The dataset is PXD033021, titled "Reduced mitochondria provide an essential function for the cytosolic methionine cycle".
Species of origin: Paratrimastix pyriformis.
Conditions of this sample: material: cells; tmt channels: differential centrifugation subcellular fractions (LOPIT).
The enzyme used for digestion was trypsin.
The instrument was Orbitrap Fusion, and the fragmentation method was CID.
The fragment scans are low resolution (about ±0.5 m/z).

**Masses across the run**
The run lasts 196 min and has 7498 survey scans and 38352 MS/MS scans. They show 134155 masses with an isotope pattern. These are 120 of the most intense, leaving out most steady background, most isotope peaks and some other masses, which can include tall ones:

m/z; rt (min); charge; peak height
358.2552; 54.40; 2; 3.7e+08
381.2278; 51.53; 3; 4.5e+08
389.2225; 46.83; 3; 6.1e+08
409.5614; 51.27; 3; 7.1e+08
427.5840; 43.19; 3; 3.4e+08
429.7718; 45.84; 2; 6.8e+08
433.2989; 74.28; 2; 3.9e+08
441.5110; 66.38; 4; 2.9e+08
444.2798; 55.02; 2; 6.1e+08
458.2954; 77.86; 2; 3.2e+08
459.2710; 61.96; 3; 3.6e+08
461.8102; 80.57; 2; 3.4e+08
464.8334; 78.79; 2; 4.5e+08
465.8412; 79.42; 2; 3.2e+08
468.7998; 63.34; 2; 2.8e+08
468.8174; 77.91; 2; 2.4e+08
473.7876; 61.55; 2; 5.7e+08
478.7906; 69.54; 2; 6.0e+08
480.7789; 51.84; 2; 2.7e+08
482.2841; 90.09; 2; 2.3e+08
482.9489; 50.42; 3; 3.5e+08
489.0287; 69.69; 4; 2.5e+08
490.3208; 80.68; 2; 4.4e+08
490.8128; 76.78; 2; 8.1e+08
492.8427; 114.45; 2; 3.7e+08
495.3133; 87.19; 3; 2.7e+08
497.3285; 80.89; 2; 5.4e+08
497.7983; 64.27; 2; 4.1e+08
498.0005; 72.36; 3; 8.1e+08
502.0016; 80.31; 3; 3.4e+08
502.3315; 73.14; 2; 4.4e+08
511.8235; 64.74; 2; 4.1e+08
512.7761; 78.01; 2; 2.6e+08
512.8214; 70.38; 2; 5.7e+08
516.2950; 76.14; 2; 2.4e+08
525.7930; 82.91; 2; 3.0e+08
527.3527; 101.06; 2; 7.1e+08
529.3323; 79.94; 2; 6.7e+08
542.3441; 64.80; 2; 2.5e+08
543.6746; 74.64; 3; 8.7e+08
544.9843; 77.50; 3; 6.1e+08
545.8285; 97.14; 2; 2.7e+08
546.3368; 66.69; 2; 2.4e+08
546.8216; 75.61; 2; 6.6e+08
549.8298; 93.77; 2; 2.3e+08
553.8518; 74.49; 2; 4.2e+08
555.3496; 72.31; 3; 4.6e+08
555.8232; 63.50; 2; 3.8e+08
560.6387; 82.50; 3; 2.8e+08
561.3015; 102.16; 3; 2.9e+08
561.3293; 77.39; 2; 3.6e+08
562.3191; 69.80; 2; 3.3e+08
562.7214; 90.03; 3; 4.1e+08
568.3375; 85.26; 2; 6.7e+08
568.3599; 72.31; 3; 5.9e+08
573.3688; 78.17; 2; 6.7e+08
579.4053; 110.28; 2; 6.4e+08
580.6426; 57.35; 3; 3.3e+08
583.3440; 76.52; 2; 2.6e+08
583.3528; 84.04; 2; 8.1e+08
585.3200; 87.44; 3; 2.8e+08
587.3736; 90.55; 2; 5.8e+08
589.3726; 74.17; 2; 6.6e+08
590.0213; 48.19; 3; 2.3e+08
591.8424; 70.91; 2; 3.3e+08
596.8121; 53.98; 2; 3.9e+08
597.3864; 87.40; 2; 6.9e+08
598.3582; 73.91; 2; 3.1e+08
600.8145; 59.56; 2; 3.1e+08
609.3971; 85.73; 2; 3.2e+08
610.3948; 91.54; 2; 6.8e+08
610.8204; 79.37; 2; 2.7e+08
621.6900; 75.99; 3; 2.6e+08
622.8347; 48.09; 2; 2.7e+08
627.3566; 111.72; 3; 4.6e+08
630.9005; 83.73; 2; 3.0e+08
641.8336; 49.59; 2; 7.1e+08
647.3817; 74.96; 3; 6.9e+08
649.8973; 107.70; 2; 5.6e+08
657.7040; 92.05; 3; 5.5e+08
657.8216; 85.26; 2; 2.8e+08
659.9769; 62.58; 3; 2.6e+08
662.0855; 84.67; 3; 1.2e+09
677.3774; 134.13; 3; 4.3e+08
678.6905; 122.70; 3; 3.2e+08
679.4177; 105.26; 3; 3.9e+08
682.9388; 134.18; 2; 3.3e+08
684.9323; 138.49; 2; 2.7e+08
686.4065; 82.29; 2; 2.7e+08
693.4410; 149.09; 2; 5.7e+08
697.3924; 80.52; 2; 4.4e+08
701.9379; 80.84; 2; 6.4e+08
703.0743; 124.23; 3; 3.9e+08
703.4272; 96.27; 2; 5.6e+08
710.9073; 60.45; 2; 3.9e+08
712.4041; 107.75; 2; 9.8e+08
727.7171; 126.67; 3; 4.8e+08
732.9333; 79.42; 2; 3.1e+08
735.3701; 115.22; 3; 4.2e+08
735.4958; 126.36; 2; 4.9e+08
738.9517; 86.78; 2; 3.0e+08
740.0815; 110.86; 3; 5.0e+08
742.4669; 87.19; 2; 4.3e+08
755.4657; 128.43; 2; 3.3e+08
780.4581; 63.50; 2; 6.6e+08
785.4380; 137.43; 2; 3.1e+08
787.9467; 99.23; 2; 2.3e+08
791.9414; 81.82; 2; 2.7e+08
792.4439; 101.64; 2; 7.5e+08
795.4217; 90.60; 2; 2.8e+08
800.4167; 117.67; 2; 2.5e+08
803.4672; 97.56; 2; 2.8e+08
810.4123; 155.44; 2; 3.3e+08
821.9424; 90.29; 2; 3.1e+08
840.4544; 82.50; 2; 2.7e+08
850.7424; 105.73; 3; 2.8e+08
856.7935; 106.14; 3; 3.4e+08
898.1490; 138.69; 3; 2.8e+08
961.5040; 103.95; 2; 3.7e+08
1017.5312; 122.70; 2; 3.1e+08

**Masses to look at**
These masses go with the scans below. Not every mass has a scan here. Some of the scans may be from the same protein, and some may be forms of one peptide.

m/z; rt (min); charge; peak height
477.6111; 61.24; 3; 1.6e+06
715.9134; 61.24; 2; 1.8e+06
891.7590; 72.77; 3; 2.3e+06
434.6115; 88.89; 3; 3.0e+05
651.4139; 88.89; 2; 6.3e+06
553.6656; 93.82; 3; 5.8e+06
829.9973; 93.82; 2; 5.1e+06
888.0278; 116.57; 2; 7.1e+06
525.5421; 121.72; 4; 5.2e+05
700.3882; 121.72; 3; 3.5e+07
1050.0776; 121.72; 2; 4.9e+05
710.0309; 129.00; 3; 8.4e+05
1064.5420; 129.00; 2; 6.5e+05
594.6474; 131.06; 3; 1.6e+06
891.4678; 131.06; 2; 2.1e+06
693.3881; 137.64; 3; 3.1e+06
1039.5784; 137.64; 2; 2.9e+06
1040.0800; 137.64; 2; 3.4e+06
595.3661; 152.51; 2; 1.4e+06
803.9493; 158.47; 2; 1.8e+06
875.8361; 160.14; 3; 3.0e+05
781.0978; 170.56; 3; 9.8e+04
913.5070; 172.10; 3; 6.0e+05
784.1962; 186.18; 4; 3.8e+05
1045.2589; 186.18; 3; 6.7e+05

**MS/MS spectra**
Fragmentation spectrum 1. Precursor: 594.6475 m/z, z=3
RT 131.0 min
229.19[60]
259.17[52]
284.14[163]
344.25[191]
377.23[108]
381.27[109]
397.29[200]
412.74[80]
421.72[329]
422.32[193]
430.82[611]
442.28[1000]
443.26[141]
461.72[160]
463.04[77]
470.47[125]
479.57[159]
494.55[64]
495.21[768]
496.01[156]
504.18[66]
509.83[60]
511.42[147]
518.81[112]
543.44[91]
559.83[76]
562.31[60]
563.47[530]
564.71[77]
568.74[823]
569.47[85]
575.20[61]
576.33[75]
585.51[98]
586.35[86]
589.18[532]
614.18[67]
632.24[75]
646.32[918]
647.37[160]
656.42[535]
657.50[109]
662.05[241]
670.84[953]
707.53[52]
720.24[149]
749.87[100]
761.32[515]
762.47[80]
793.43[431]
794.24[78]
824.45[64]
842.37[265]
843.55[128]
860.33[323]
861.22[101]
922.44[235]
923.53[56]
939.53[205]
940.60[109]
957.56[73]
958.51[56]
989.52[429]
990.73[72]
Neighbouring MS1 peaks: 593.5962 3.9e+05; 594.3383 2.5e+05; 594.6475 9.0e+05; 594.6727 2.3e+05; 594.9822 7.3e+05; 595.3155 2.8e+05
Assigned peaks: 442.28 (y4) | 646.32 (y6 +GF) | 793.43 (y7 +F) | 397.29 (y7++) | 922.44 (y8 +E) | 461.72 (y8++) | 511.42 (y9++ +V) | 761.32 (b5) | 381.27 (b5++) | 860.33 (b6 +V) | 430.82 (b6++) | 989.52 (b7 +E) | 495.21 (b7++) | 568.74 (b8++ +F) | 670.84 (b10++ +GF) | 842.37 (b6-H2O) | 559.83 (b8-H2O++) | 443.26 (y4 iso1) | 647.37 (y6 iso1) | 762.47 (b5 iso1) | 794.24 (y7 iso1) | 843.55 (b6-H2O iso1) | 861.22 (b6 iso1) | 923.53 (y8 iso1)
Best candidate: (+229.16)-STDEVVEFGFPLGR, 0.99
From: Transmembrane 9 superfamily member (PAPYR_7008, A0ABQ8UI02)

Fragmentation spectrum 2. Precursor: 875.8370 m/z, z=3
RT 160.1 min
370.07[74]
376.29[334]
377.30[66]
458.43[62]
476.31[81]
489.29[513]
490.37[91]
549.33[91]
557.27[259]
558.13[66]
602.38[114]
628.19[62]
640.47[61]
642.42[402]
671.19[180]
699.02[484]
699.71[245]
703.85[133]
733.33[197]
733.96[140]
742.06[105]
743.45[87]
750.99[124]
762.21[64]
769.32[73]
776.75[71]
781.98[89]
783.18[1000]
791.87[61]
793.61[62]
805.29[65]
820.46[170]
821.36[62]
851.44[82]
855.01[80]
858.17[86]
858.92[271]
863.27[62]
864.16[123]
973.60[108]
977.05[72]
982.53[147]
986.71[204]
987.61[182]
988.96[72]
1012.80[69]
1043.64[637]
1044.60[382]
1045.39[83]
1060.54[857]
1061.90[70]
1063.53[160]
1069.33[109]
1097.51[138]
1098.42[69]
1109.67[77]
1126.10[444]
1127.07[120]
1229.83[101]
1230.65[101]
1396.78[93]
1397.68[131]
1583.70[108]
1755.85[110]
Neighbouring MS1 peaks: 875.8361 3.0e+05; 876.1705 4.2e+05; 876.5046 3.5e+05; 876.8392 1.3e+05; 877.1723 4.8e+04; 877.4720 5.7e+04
Assigned peaks: 376.29 (y1 +K(+229.16)) | 489.29 (y2 +I) | 602.38 (y3 +I) | 1043.64 (y8) | 1229.83 (y10 +SV) | 458.43 (b2 +(+229.16)-EV) | 557.27 (b3 +V) | 982.53 (b7) | 1097.51 (b8 +D) | 549.33 (b8++) | 642.42 (b9++ +W) | 1396.78 (b10 +L) | 699.02 (b10++) | 791.87 (b12++ +SV) | 820.46 (b13++ +G) | 1012.80 (b17++) | 1069.33 (b18++ +I) | 1126.10 (b19++ +I) | 851.44 (b6-H2O) | 733.33 (b11-H2O++) | 783.18 (b12-H2O++) | 1060.54 (b18-H2O++) | 986.71 (y7 or y16++) | 377.30 (y1 iso1) | 490.37 (y2 iso1) | 558.13 (b3 iso1) | 1044.60 (y8 iso1) | 1098.42 (b8 iso1)
Best candidate: (+229.16)-EVVPQSIDWLSVGDPATIIK(+229.16), 0.99
From: Transmembrane 9 superfamily member (PAPYR_7008, A0ABQ8UI02)

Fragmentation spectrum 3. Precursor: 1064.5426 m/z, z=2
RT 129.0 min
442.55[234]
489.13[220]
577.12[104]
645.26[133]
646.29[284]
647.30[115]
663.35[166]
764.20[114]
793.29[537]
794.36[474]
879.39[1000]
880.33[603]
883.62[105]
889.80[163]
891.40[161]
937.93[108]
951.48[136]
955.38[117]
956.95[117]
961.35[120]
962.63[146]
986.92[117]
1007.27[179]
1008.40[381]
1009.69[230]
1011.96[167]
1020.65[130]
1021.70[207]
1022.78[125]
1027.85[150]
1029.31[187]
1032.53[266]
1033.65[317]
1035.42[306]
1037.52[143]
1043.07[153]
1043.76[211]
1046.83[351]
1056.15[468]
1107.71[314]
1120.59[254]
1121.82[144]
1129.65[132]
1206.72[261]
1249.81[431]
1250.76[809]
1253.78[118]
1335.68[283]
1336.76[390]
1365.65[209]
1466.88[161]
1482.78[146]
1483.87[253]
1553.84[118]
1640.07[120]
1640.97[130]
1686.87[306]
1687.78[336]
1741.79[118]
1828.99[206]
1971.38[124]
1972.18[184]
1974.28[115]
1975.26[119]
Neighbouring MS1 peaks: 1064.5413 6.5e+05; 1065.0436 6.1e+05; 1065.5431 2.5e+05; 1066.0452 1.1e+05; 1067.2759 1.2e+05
Compared with scan 1, the neutral mass is about 346.15 Da heavier. Shared peaks include that scan's y6 and y7. Shifted by that mass: that scan's b5 to 1107.71 (b9 here), b6 to 1206.72 (b10 here), b7 to 1335.68 (b11 here).
Assigned peaks: 646.29 (y6) | 793.29 (y7 +F) | 1021.70 (y9 +VE) | 1120.59 (y10 +V) | 1249.81 (y11 +E) | 489.13 (b3 +(+229.16)-AST) | 663.35 (b5 +SS) | 764.20 (b6 +T) | 879.39 (b7 +D) | 1008.40 (b8 +E) | 1107.71 (b9 +V) | 1206.72 (b10 +V) | 1335.68 (b11 +E) | 1482.78 (b12 +F) | 1686.87 (b14 +GF) | 645.26 (b5-H2O) | 647.30 (y6 iso1) | 880.33 (b7 iso1) | 1022.78 (y9 iso1) | 1687.78 (b14 iso1)
Best candidate: (+229.16)-ASTSSTDEVVEFGFPLGR, 0.99
From: Transmembrane 9 superfamily member (PAPYR_7008, A0ABQ8UI02)

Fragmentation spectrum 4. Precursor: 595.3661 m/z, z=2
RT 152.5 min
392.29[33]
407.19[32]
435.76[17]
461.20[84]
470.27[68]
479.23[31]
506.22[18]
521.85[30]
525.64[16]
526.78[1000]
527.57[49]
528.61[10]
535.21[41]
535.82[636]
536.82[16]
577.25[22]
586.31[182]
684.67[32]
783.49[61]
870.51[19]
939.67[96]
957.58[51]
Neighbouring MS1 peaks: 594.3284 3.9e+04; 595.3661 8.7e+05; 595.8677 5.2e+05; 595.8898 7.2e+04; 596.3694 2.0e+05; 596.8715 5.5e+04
Assigned peaks: 407.19 (y4) | 783.49 (b5) | 870.51 (b6 +S) | 957.58 (b7 +S) | 939.67 (b7-H2O) | 586.31 (prec-H2O++)
Best candidate: (+229.16)-VELLVSSIT, 0.90
From: Transmembrane 9 superfamily member (PAPYR_7008, A0ABQ8UI02)

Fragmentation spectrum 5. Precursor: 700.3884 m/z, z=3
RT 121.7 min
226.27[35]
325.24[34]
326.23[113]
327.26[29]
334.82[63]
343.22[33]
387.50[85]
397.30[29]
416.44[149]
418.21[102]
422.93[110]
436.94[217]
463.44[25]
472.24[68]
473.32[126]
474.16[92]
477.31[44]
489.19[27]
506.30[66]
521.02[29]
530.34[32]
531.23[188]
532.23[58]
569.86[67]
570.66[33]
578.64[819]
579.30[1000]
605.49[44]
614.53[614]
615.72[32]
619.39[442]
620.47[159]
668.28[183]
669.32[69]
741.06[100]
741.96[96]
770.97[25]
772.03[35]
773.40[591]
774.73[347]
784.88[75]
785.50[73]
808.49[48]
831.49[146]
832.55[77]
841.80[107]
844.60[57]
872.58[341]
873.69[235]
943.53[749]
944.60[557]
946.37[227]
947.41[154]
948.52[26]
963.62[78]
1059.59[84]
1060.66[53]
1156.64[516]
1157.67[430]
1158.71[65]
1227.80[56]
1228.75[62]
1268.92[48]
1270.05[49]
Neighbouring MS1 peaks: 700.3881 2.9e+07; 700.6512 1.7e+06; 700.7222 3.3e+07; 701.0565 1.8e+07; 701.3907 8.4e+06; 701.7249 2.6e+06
Assigned peaks: 418.21 (y3 +NER) | 531.23 (y4 +L) | 668.28 (y5 +H) | 334.82 (y5++) | 831.49 (y6 +Y) | 416.44 (y6++) | 946.37 (y7 +D) | 1059.59 (y8 +I) | 530.34 (y8++) | 1156.64 (y9 +P) | 578.64 (y9++) | 614.53 (y10++ +A) | 741.06 (y13++ +PGV) | 343.22 (b1 +(+229.16)-I) | 506.30 (b2 +Y) | 619.39 (b3 +L) | 773.40 (b5 +PG) | 387.50 (b5++) | 872.58 (b6 +V) | 943.53 (b7 +A) | 784.88 (b12++) | 841.80 (b13++ +L) | 569.86 (y9-H2O++) | 436.94 (b6++ or y11-H2O+++) | 532.23 (y4 iso1) | 620.47 (b3 iso1) | 669.32 (y5 iso1) | 873.69 (b6 iso1) | 944.60 (b7 iso1) | 947.41 (y7 iso1) | 1060.66 (y8 iso1) | 1157.67 (y9 iso1)
Best candidate: (+229.16)-IYLPGVAPIDYHLNER, 0.99
From: Transmembrane 9 superfamily member (PAPYR_7008, A0ABQ8UI02)

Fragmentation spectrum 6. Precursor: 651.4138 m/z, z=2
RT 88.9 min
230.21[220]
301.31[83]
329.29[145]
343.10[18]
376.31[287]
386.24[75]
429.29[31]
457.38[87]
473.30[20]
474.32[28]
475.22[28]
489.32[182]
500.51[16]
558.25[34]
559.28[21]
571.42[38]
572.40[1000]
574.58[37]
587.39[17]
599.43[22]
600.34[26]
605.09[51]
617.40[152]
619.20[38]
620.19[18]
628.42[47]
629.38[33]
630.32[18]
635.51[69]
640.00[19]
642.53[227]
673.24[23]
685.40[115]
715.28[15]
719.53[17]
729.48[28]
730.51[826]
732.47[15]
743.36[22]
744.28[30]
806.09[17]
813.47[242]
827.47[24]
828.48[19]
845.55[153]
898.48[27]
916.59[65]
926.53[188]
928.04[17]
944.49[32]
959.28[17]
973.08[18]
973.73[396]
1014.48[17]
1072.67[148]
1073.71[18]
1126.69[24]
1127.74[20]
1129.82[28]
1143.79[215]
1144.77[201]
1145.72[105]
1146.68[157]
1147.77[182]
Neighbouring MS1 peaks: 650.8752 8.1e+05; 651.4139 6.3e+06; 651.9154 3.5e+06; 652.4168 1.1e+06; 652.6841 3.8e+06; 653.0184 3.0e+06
Assigned peaks: 376.31 (y1 +K(+229.16)) | 489.32 (y2 +I) | 617.40 (y3 +Q) | 730.51 (y4 +I) | 845.55 (y5 +D) | 916.59 (y6 +A) | 973.73 (y7 +G) | 329.29 (b1 +(+229.16)-V) | 386.24 (b2 +G) | 457.38 (b3 +A) | 572.40 (b4 +D) | 685.40 (b5 +I) | 813.47 (b6 +Q) | 926.53 (b7 +I) | 599.43 (y3-H2O) | 600.34 (y3-NH3) | 827.47 (y5-H2O) | 301.31 (a1) | 429.29 (a3) | 642.53 (prec-H2O++)
Best candidate: (+229.16)-VGADIQIK(+229.16), 0.99
From: Uncharacterized protein (PAPYR_10268, A0ABQ8U6G0)

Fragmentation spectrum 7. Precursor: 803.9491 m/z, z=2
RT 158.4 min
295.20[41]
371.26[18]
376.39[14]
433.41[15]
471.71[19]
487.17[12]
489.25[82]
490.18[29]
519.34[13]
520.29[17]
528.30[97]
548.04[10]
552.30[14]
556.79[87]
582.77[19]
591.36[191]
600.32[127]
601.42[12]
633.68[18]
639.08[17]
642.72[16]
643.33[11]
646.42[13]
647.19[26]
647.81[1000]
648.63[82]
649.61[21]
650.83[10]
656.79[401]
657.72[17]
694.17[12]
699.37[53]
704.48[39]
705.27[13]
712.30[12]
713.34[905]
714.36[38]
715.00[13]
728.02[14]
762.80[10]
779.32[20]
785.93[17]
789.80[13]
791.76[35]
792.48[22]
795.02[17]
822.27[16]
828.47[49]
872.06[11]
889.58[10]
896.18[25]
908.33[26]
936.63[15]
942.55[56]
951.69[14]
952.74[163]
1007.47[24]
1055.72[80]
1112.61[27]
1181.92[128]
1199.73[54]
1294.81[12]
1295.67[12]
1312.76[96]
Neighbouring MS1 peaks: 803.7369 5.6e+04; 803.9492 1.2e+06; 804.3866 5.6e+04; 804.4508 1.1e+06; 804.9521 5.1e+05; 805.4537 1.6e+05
Assigned peaks: 295.20 (y2 +LY) | 779.32 (y7) | 1007.47 (y9 +VE) | 600.32 (b3 +(+229.16)-QEI) | 699.37 (b4 +V) | 828.47 (b5 +E) | 942.55 (b6 +N) | 1055.72 (b7 +L) | 1112.61 (b8 +G) | 1199.73 (b9 +S) | 1312.76 (b10 +I) | 601.42 (b3 iso1)
Best candidate: (+229.16)-QEIVENLGSILY, 0.99
From: Transmembrane 9 superfamily member (PAPYR_7008, A0ABQ8UI02)

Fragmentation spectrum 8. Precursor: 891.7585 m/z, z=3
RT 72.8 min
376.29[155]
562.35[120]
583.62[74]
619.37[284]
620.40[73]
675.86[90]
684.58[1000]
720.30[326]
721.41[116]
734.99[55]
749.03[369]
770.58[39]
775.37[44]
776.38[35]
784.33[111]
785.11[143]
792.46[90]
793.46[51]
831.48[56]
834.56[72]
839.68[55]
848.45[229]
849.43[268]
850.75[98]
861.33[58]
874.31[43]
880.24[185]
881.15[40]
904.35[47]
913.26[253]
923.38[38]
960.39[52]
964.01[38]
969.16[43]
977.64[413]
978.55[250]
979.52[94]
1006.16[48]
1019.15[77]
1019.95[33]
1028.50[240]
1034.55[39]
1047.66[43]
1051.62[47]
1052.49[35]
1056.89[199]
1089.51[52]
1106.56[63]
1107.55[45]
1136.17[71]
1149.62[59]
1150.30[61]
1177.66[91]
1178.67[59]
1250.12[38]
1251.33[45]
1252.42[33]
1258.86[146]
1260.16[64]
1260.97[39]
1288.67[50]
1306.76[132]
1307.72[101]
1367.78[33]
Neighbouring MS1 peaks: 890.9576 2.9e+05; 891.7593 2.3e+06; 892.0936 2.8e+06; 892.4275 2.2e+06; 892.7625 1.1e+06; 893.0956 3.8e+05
Assigned peaks: 376.29 (y1 +K(+229.16)) | 562.35 (y2 +W) | 619.37 (y3 +G) | 720.30 (y4 +T) | 849.43 (y5 +E) | 978.55 (y6 +E) | 1106.56 (y7 +Q) | 1177.66 (y8 +A) | 1306.76 (y9 +E) | 1006.16 (y15++) | 792.46 (b4) | 923.38 (b5 +M) | 1051.62 (b6 +Q) | 684.58 (b9++ +NSD) | 749.03 (b10++ +E) | 784.33 (b11++ +A) | 848.45 (b12++ +Q) | 913.26 (b13++ +E) | 977.64 (b14++ +E) | 1056.89 (b16++ +TG) | 1149.62 (b17++ +W) | 831.48 (y5-H2O) | 1089.51 (y7-NH3) | 1288.67 (y9-H2O) | 1034.55 (b6-NH3) | 620.40 (y3 iso1) | 721.41 (y4 iso1) | 793.46 (b4 iso1) | 979.52 (y6 iso1) | 1052.49 (b6 iso1) | 1107.55 (y7 iso1) | 1178.67 (y8 iso1) | 1307.72 (y9 iso1)
Best candidate: (+229.16)-RYNEMQNSDEAQEETGWK(+229.16), 0.99
From: Transmembrane 9 superfamily member (PAPYR_7008, A0ABQ8UI02)

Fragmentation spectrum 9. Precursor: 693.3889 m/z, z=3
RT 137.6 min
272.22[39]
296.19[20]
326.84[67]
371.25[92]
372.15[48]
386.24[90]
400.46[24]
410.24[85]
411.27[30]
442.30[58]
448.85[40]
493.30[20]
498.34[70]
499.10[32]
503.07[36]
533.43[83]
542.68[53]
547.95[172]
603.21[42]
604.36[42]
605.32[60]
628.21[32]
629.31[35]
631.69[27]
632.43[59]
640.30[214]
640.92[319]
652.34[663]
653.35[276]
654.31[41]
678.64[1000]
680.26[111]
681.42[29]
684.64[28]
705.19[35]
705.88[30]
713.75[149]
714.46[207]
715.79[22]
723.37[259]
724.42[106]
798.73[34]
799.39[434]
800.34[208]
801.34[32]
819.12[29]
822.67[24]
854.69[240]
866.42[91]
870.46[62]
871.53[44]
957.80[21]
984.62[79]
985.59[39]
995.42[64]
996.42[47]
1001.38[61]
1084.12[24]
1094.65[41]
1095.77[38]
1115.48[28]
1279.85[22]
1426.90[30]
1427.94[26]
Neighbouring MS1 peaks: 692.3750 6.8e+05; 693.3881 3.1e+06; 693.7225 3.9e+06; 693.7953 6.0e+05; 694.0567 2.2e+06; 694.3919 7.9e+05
Assigned peaks: 371.25 (y3 +PVR) | 442.30 (y4 +A) | 652.34 (y6 +PL) | 326.84 (y6++) | 723.37 (y7 +A) | 870.46 (y8 +F) | 984.62 (y9 +N) | 1279.85 (y12 +PVV) | 640.30 (y12++) | 603.21 (b3 +(+229.16)-DEE) | 799.39 (b5 +PV) | 995.42 (b7 +PV) | 1094.65 (b8 +V) | 547.95 (b8++) | 678.64 (b10++ +NF) | 713.75 (b11++ +A) | 819.12 (b13++ +PL) | 854.69 (b14++ +A) | 533.43 (y10-H2O++) | 653.35 (y6 iso1) | 724.42 (y7 iso1) | 800.34 (b5 iso1) | 871.53 (y8 iso1) | 985.59 (y9 iso1) | 996.42 (b7 iso1)
Best candidate: (+229.16)-DEEPVPVVNFAPLAPVR, 0.99
From: Uncharacterized protein (PAPYR_8662, A0ABQ8UA87)

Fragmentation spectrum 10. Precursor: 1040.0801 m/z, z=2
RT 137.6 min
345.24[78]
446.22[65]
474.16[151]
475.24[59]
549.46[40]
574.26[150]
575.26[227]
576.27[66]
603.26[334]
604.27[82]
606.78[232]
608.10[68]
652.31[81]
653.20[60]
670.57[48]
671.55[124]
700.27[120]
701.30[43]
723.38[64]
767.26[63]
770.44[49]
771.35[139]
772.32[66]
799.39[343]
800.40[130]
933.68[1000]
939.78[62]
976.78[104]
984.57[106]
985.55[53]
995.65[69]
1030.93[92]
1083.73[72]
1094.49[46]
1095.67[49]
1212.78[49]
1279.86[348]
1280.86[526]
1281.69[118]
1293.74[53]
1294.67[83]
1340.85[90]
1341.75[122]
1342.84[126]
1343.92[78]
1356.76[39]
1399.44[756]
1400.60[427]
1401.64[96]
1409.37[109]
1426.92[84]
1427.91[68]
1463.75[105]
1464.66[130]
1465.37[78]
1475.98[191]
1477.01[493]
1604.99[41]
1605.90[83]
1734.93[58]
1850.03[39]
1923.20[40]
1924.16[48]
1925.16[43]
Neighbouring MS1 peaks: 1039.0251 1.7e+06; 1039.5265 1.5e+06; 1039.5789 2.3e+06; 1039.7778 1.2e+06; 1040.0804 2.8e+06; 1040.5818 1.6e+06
Assigned peaks: 652.31 (y6) | 723.38 (y7 +A) | 984.57 (y9 +NF) | 1083.73 (y10 +V) | 1279.86 (y12 +PV) | 1475.98 (y14 +PV) | 1604.99 (y15 +E) | 345.24 (b1 +(+229.16)-D) | 474.16 (b2 +E) | 603.26 (b3 +E) | 700.27 (b4 +P) | 799.39 (b5 +V) | 995.65 (b7 +PV) | 1094.49 (b8 +V) | 1426.92 (b11 +NFA) | 446.22 (a2) | 575.26 (a3) | 771.35 (a5) | 475.24 (b2 iso1) | 604.27 (b3 iso1) | 701.30 (b4 iso1) | 800.40 (b5 iso1) | 985.55 (y9 iso1) | 1427.91 (b11 iso1)
Best candidate: (+229.16)-DEEPVPVVNFAPLAPVR at M+1, 0.99
From: Uncharacterized protein (PAPYR_8662, A0ABQ8UA87)

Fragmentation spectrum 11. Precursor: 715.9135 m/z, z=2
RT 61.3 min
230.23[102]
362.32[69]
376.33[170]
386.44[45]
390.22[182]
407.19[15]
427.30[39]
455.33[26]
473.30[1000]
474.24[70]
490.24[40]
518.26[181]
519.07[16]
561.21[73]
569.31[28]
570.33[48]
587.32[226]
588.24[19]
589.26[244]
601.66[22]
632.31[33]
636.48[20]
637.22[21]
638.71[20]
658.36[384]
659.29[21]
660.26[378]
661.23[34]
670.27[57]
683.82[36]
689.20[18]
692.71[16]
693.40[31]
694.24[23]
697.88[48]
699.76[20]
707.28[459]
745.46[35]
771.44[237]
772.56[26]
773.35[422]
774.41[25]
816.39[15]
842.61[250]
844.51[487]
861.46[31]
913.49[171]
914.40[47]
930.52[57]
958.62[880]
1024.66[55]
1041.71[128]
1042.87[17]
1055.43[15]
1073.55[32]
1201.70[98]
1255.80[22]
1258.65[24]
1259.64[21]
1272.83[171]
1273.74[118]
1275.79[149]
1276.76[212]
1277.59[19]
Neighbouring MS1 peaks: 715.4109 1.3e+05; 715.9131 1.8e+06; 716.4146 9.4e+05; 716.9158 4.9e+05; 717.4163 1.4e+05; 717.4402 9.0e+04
Assigned peaks: 376.33 (y1 +K(+229.16)) | 473.30 (y2 +P) | 587.32 (y3 +N) | 658.36 (y4 +A) | 771.44 (y5 +L) | 386.44 (y5++) | 842.61 (y6 +A) | 913.49 (y7 +A) | 1041.71 (y8 +Q) | 390.22 (b1 +(+229.16)-C(+57.02)) | 518.26 (b2 +Q) | 589.26 (b3 +A) | 660.26 (b4 +A) | 773.35 (b5 +L) | 844.51 (b6 +A) | 958.62 (b7 +N) | 1055.43 (b8 +P) | 455.33 (y2-H2O) | 569.31 (y3-H2O) | 570.33 (y3-NH3) | 1024.66 (y8-NH3) | 362.32 (a1) | 490.24 (a2) | 561.21 (a3) | 632.31 (a4) | 745.46 (a5) | 930.52 (a7) | 707.28 (prec-H2O++) | 474.24 (y2 iso1) | 519.07 (b2 iso1) | 588.24 (y3 iso1) | 659.29 (y4 iso1) | 661.23 (b4 iso1) | 772.56 (y5 iso1) | 774.41 (b5 iso1) | 914.40 (y7 iso1) | 1042.87 (y8 iso1)
Best candidate: (+229.16)-C(+57.02)QAALANPK(+229.16), 0.99
From: Transmembrane 9 superfamily member (PAPYR_7008, A0ABQ8UI02)

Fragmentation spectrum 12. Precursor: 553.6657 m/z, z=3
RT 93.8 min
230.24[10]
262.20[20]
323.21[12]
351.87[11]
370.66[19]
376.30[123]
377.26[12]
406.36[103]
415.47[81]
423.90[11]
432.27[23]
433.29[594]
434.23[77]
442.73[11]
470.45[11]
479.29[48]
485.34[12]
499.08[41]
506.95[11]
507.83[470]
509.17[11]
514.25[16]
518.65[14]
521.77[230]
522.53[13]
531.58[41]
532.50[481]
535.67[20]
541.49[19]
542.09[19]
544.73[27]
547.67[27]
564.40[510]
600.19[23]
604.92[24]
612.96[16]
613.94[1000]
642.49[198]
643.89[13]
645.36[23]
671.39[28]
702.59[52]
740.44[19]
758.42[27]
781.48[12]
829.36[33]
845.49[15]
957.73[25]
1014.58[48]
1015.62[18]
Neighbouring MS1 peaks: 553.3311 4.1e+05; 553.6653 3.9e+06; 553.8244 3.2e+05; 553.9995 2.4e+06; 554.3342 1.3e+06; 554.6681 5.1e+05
Assigned peaks: 376.30 (y1 +K(+229.16)) | 433.29 (y2 +G) | 532.50 (y3 +V) | 645.36 (y4 +I) | 702.59 (y5 +G) | 600.19 (b4) | 671.39 (b5 +A) | 758.42 (b6 +S) | 829.36 (b7 +A) | 415.47 (b7++) | 957.73 (b8 +Q) | 479.29 (b8++) | 1014.58 (b9 +G) | 507.83 (b9++) | 564.40 (b10++ +I) | 613.94 (b11++ +V) | 642.49 (b12++ +G) | 406.36 (b7-H2O++) | 604.92 (b11-H2O++) | 521.77 (y9-NH3++ or y9-H2O++) | 547.67 (prec-H2O+++) | 377.26 (y1 iso1) | 434.23 (y2 iso1) | 1015.62 (b9 iso1)
Best candidate: (+229.16)-ALADASAQGIVGK(+229.16), 0.99
From: Pseudouridine-5'-phosphate glycosidase (PAPYR_4163, A0ABQ8UQF5)

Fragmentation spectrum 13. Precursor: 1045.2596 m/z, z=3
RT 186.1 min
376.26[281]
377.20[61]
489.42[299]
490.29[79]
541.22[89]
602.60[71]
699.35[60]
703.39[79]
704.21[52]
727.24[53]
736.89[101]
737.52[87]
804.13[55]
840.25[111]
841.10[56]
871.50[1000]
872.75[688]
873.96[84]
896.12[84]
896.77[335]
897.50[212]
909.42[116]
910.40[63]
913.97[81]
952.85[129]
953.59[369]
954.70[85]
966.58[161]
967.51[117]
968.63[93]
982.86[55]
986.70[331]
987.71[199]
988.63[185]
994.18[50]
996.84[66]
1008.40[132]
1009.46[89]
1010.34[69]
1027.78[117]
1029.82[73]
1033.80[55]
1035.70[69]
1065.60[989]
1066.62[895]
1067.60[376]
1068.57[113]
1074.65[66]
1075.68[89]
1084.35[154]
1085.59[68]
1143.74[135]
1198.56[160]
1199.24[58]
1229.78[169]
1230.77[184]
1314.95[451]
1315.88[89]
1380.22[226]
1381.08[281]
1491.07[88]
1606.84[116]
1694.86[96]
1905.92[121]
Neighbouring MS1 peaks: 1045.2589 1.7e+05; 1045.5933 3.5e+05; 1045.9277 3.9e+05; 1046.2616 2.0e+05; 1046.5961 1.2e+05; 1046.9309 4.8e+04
Against scan 2, the neutral mass is about 508.27 Da heavier. The peaks in common include scan 2's y1, y2, y3 and y10. Moved by the same mass, divided by the ion's charge: scan 2's b2 to 966.58 (b6 here), b3 to 1065.60 (b7 here), b9++ to 896.77 (b13++ here), b10++ to 952.85 (b14++ here), b13++ to 1074.65 (b17++ here).
Assigned peaks: 376.26 (y1 +K(+229.16)) | 489.42 (y2 +I) | 602.60 (y3 +I) | 703.39 (y4 +T) | 871.50 (y6 +PA) | 1229.78 (y10) | 1198.56 (y20++) | 966.58 (b6) | 1065.60 (b7 +V) | 896.77 (b13++) | 952.85 (b14++ +L) | 996.84 (b15++ +S) | 1074.65 (b17++ +VG) | 1380.22 (b23++) | 1075.68 (y18-H2O++) | 986.70 (y7 or y16++) | 377.20 (y1 iso1) | 490.29 (y2 iso1) | 967.51 (b6 iso1)
Best candidate: (+229.16)-VVYFEVVPQSIDWLSVGDPATIIK(+229.16), 0.90
From: Transmembrane 9 superfamily member (PAPYR_7008, A0ABQ8UI02)

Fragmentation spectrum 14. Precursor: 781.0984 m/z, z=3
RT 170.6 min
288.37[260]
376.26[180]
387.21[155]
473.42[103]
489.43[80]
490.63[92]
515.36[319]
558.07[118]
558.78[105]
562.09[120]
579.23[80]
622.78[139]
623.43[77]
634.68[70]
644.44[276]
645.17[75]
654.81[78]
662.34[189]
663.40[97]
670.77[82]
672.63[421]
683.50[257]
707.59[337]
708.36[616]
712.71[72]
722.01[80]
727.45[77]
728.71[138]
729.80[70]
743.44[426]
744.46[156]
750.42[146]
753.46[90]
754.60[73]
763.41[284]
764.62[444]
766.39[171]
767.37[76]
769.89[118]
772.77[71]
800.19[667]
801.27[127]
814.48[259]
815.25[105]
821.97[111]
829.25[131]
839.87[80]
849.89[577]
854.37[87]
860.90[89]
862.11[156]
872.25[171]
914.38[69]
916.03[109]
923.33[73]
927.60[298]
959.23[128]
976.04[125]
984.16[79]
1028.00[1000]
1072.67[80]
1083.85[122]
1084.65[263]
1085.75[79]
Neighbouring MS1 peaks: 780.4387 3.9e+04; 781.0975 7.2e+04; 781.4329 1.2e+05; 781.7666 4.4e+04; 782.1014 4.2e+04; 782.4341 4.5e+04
Assigned peaks: 288.37 (y2 +IR) | 387.21 (y3 +V) | 644.44 (y5 +EQ) | 743.44 (y6 +V) | 814.48 (y7 +A) | 927.60 (y8 +L) | 670.77 (y12++) | 727.45 (y13++ +N) | 662.34 (b4) | 622.78 (b9++) | 672.63 (b10++ +V) | 708.36 (b11++ +A) | 764.62 (b12++ +L) | 800.19 (b13++ +A) | 849.89 (b14++ +V) | 515.36 (y4 or b3) | 1028.00 (y18++ or b17++) | 663.40 (b4 iso1) | 744.46 (y6 iso1)
Best candidate: (+229.16)-GMPFPENLEVALAVEQVIR, 0.99
From: Pseudouridine-5'-phosphate glycosidase (PAPYR_4163, A0ABQ8UQF5)

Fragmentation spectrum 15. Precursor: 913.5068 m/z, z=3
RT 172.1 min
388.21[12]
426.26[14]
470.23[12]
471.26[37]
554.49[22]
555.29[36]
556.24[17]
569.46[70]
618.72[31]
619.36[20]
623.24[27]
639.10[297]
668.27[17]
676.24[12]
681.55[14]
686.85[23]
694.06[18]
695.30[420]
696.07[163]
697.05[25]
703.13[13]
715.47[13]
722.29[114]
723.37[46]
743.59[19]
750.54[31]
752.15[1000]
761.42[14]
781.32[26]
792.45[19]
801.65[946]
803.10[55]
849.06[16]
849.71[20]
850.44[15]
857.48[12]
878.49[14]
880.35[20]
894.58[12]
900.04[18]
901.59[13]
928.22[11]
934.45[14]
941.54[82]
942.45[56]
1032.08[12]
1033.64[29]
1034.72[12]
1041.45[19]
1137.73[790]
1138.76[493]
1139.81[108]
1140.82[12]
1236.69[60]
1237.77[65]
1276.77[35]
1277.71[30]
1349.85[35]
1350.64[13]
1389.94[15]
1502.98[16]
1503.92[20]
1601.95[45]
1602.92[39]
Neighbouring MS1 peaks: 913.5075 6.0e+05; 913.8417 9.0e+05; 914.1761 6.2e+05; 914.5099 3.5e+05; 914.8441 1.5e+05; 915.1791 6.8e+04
Assigned peaks: 941.54 (y8) | 471.26 (y8++) | 1137.73 (y10 +PV) | 569.46 (y10++) | 1236.69 (y11 +V) | 1349.85 (y12 +L) | 722.29 (b4) | 1033.64 (b7 +PDV) | 1276.77 (b9 +NE) | 639.10 (b9++) | 695.30 (b10++ +I) | 752.15 (b11++ +L) | 1601.95 (b12 +V) | 801.65 (b12++) | 723.37 (b4 iso1) | 942.45 (y8 iso1) | 1034.72 (b7 iso1) | 1138.76 (y10 iso1) | 1277.71 (b9 iso1) | 1602.92 (b12 iso1)
Best candidate: (+229.16)-MYVVPDVNEILVPVPEDLVVNR, 0.99
From: Uncharacterized protein (PAPYR_8662, A0ABQ8UA87)

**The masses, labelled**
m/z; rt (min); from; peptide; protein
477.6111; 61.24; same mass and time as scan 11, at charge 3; (+229.16)-C(+57.02)QAALANPK(+229.16); Transmembrane 9 superfamily member (A0ABQ8UI02)
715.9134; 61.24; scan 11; (+229.16)-C(+57.02)QAALANPK(+229.16); Transmembrane 9 superfamily member (A0ABQ8UI02)
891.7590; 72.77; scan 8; (+229.16)-RYNEMQNSDEAQEETGWK(+229.16); Transmembrane 9 superfamily member (A0ABQ8UI02)
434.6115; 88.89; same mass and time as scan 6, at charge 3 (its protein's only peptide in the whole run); (+229.16)-VGADIQIK(+229.16); Uncharacterized protein (A0ABQ8U6G0) (rests on one peptide)
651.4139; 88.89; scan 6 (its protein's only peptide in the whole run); (+229.16)-VGADIQIK(+229.16); Uncharacterized protein (A0ABQ8U6G0) (rests on one peptide)
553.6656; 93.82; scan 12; (+229.16)-ALADASAQGIVGK(+229.16); Pseudouridine-5'-phosphate glycosidase (A0ABQ8UQF5)
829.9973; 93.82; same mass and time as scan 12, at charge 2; (+229.16)-ALADASAQGIVGK(+229.16); Pseudouridine-5'-phosphate glycosidase (A0ABQ8UQF5)
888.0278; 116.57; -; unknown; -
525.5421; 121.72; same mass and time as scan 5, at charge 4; (+229.16)-IYLPGVAPIDYHLNER; Transmembrane 9 superfamily member (A0ABQ8UI02)
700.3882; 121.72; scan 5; (+229.16)-IYLPGVAPIDYHLNER; Transmembrane 9 superfamily member (A0ABQ8UI02)
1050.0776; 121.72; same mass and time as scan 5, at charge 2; (+229.16)-IYLPGVAPIDYHLNER; Transmembrane 9 superfamily member (A0ABQ8UI02)
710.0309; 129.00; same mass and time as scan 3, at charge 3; (+229.16)-ASTSSTDEVVEFGFPLGR; Transmembrane 9 superfamily member (A0ABQ8UI02)
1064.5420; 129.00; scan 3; (+229.16)-ASTSSTDEVVEFGFPLGR; Transmembrane 9 superfamily member (A0ABQ8UI02)
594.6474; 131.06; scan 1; (+229.16)-STDEVVEFGFPLGR; Transmembrane 9 superfamily member (A0ABQ8UI02)
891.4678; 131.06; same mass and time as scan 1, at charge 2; (+229.16)-STDEVVEFGFPLGR; Transmembrane 9 superfamily member (A0ABQ8UI02)
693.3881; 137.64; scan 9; (+229.16)-DEEPVPVVNFAPLAPVR; Uncharacterized protein (A0ABQ8UA87)
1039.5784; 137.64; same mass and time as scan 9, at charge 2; (+229.16)-DEEPVPVVNFAPLAPVR; Uncharacterized protein (A0ABQ8UA87)
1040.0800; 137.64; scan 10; (+229.16)-DEEPVPVVNFAPLAPVR at M+1; Uncharacterized protein (A0ABQ8UA87)
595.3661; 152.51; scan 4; (+229.16)-VELLVSSIT; Transmembrane 9 superfamily member (A0ABQ8UI02)
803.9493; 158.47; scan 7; (+229.16)-QEIVENLGSILY; Transmembrane 9 superfamily member (A0ABQ8UI02)
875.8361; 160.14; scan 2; (+229.16)-EVVPQSIDWLSVGDPATIIK(+229.16); Transmembrane 9 superfamily member (A0ABQ8UI02)
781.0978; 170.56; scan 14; (+229.16)-GMPFPENLEVALAVEQVIR; Pseudouridine-5'-phosphate glycosidase (A0ABQ8UQF5)
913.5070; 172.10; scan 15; (+229.16)-MYVVPDVNEILVPVPEDLVVNR; Uncharacterized protein (A0ABQ8UA87)
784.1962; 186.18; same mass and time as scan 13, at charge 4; (+229.16)-VVYFEVVPQSIDWLSVGDPATIIK(+229.16); Transmembrane 9 superfamily member (A0ABQ8UI02)
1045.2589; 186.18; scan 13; (+229.16)-VVYFEVVPQSIDWLSVGDPATIIK(+229.16); Transmembrane 9 superfamily member (A0ABQ8UI02)

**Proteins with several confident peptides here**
- Scans 1, 2, 3, 4, 5, 7, 8, 11 and 13: 9 peptides of Transmembrane 9 superfamily member (PAPYR_7008, A0ABQ8UI02). These scans cover residues 16-40, 65-76, 141-158, 193-216, 247-255 and 332-349 of its 663 residues.
- Scans 9, 10 and 15: 2 peptides of Uncharacterized protein (PAPYR_8662, A0ABQ8UA87). These scans cover residues 1007-1023 and 1162-1183 of its 1223 residues.
- Scans 12 and 14: 2 peptides of Pseudouridine-5'-phosphate glycosidase (PAPYR_4163, A0ABQ8UQF5). These scans cover residues 33-51 and 250-262 of its 313 residues.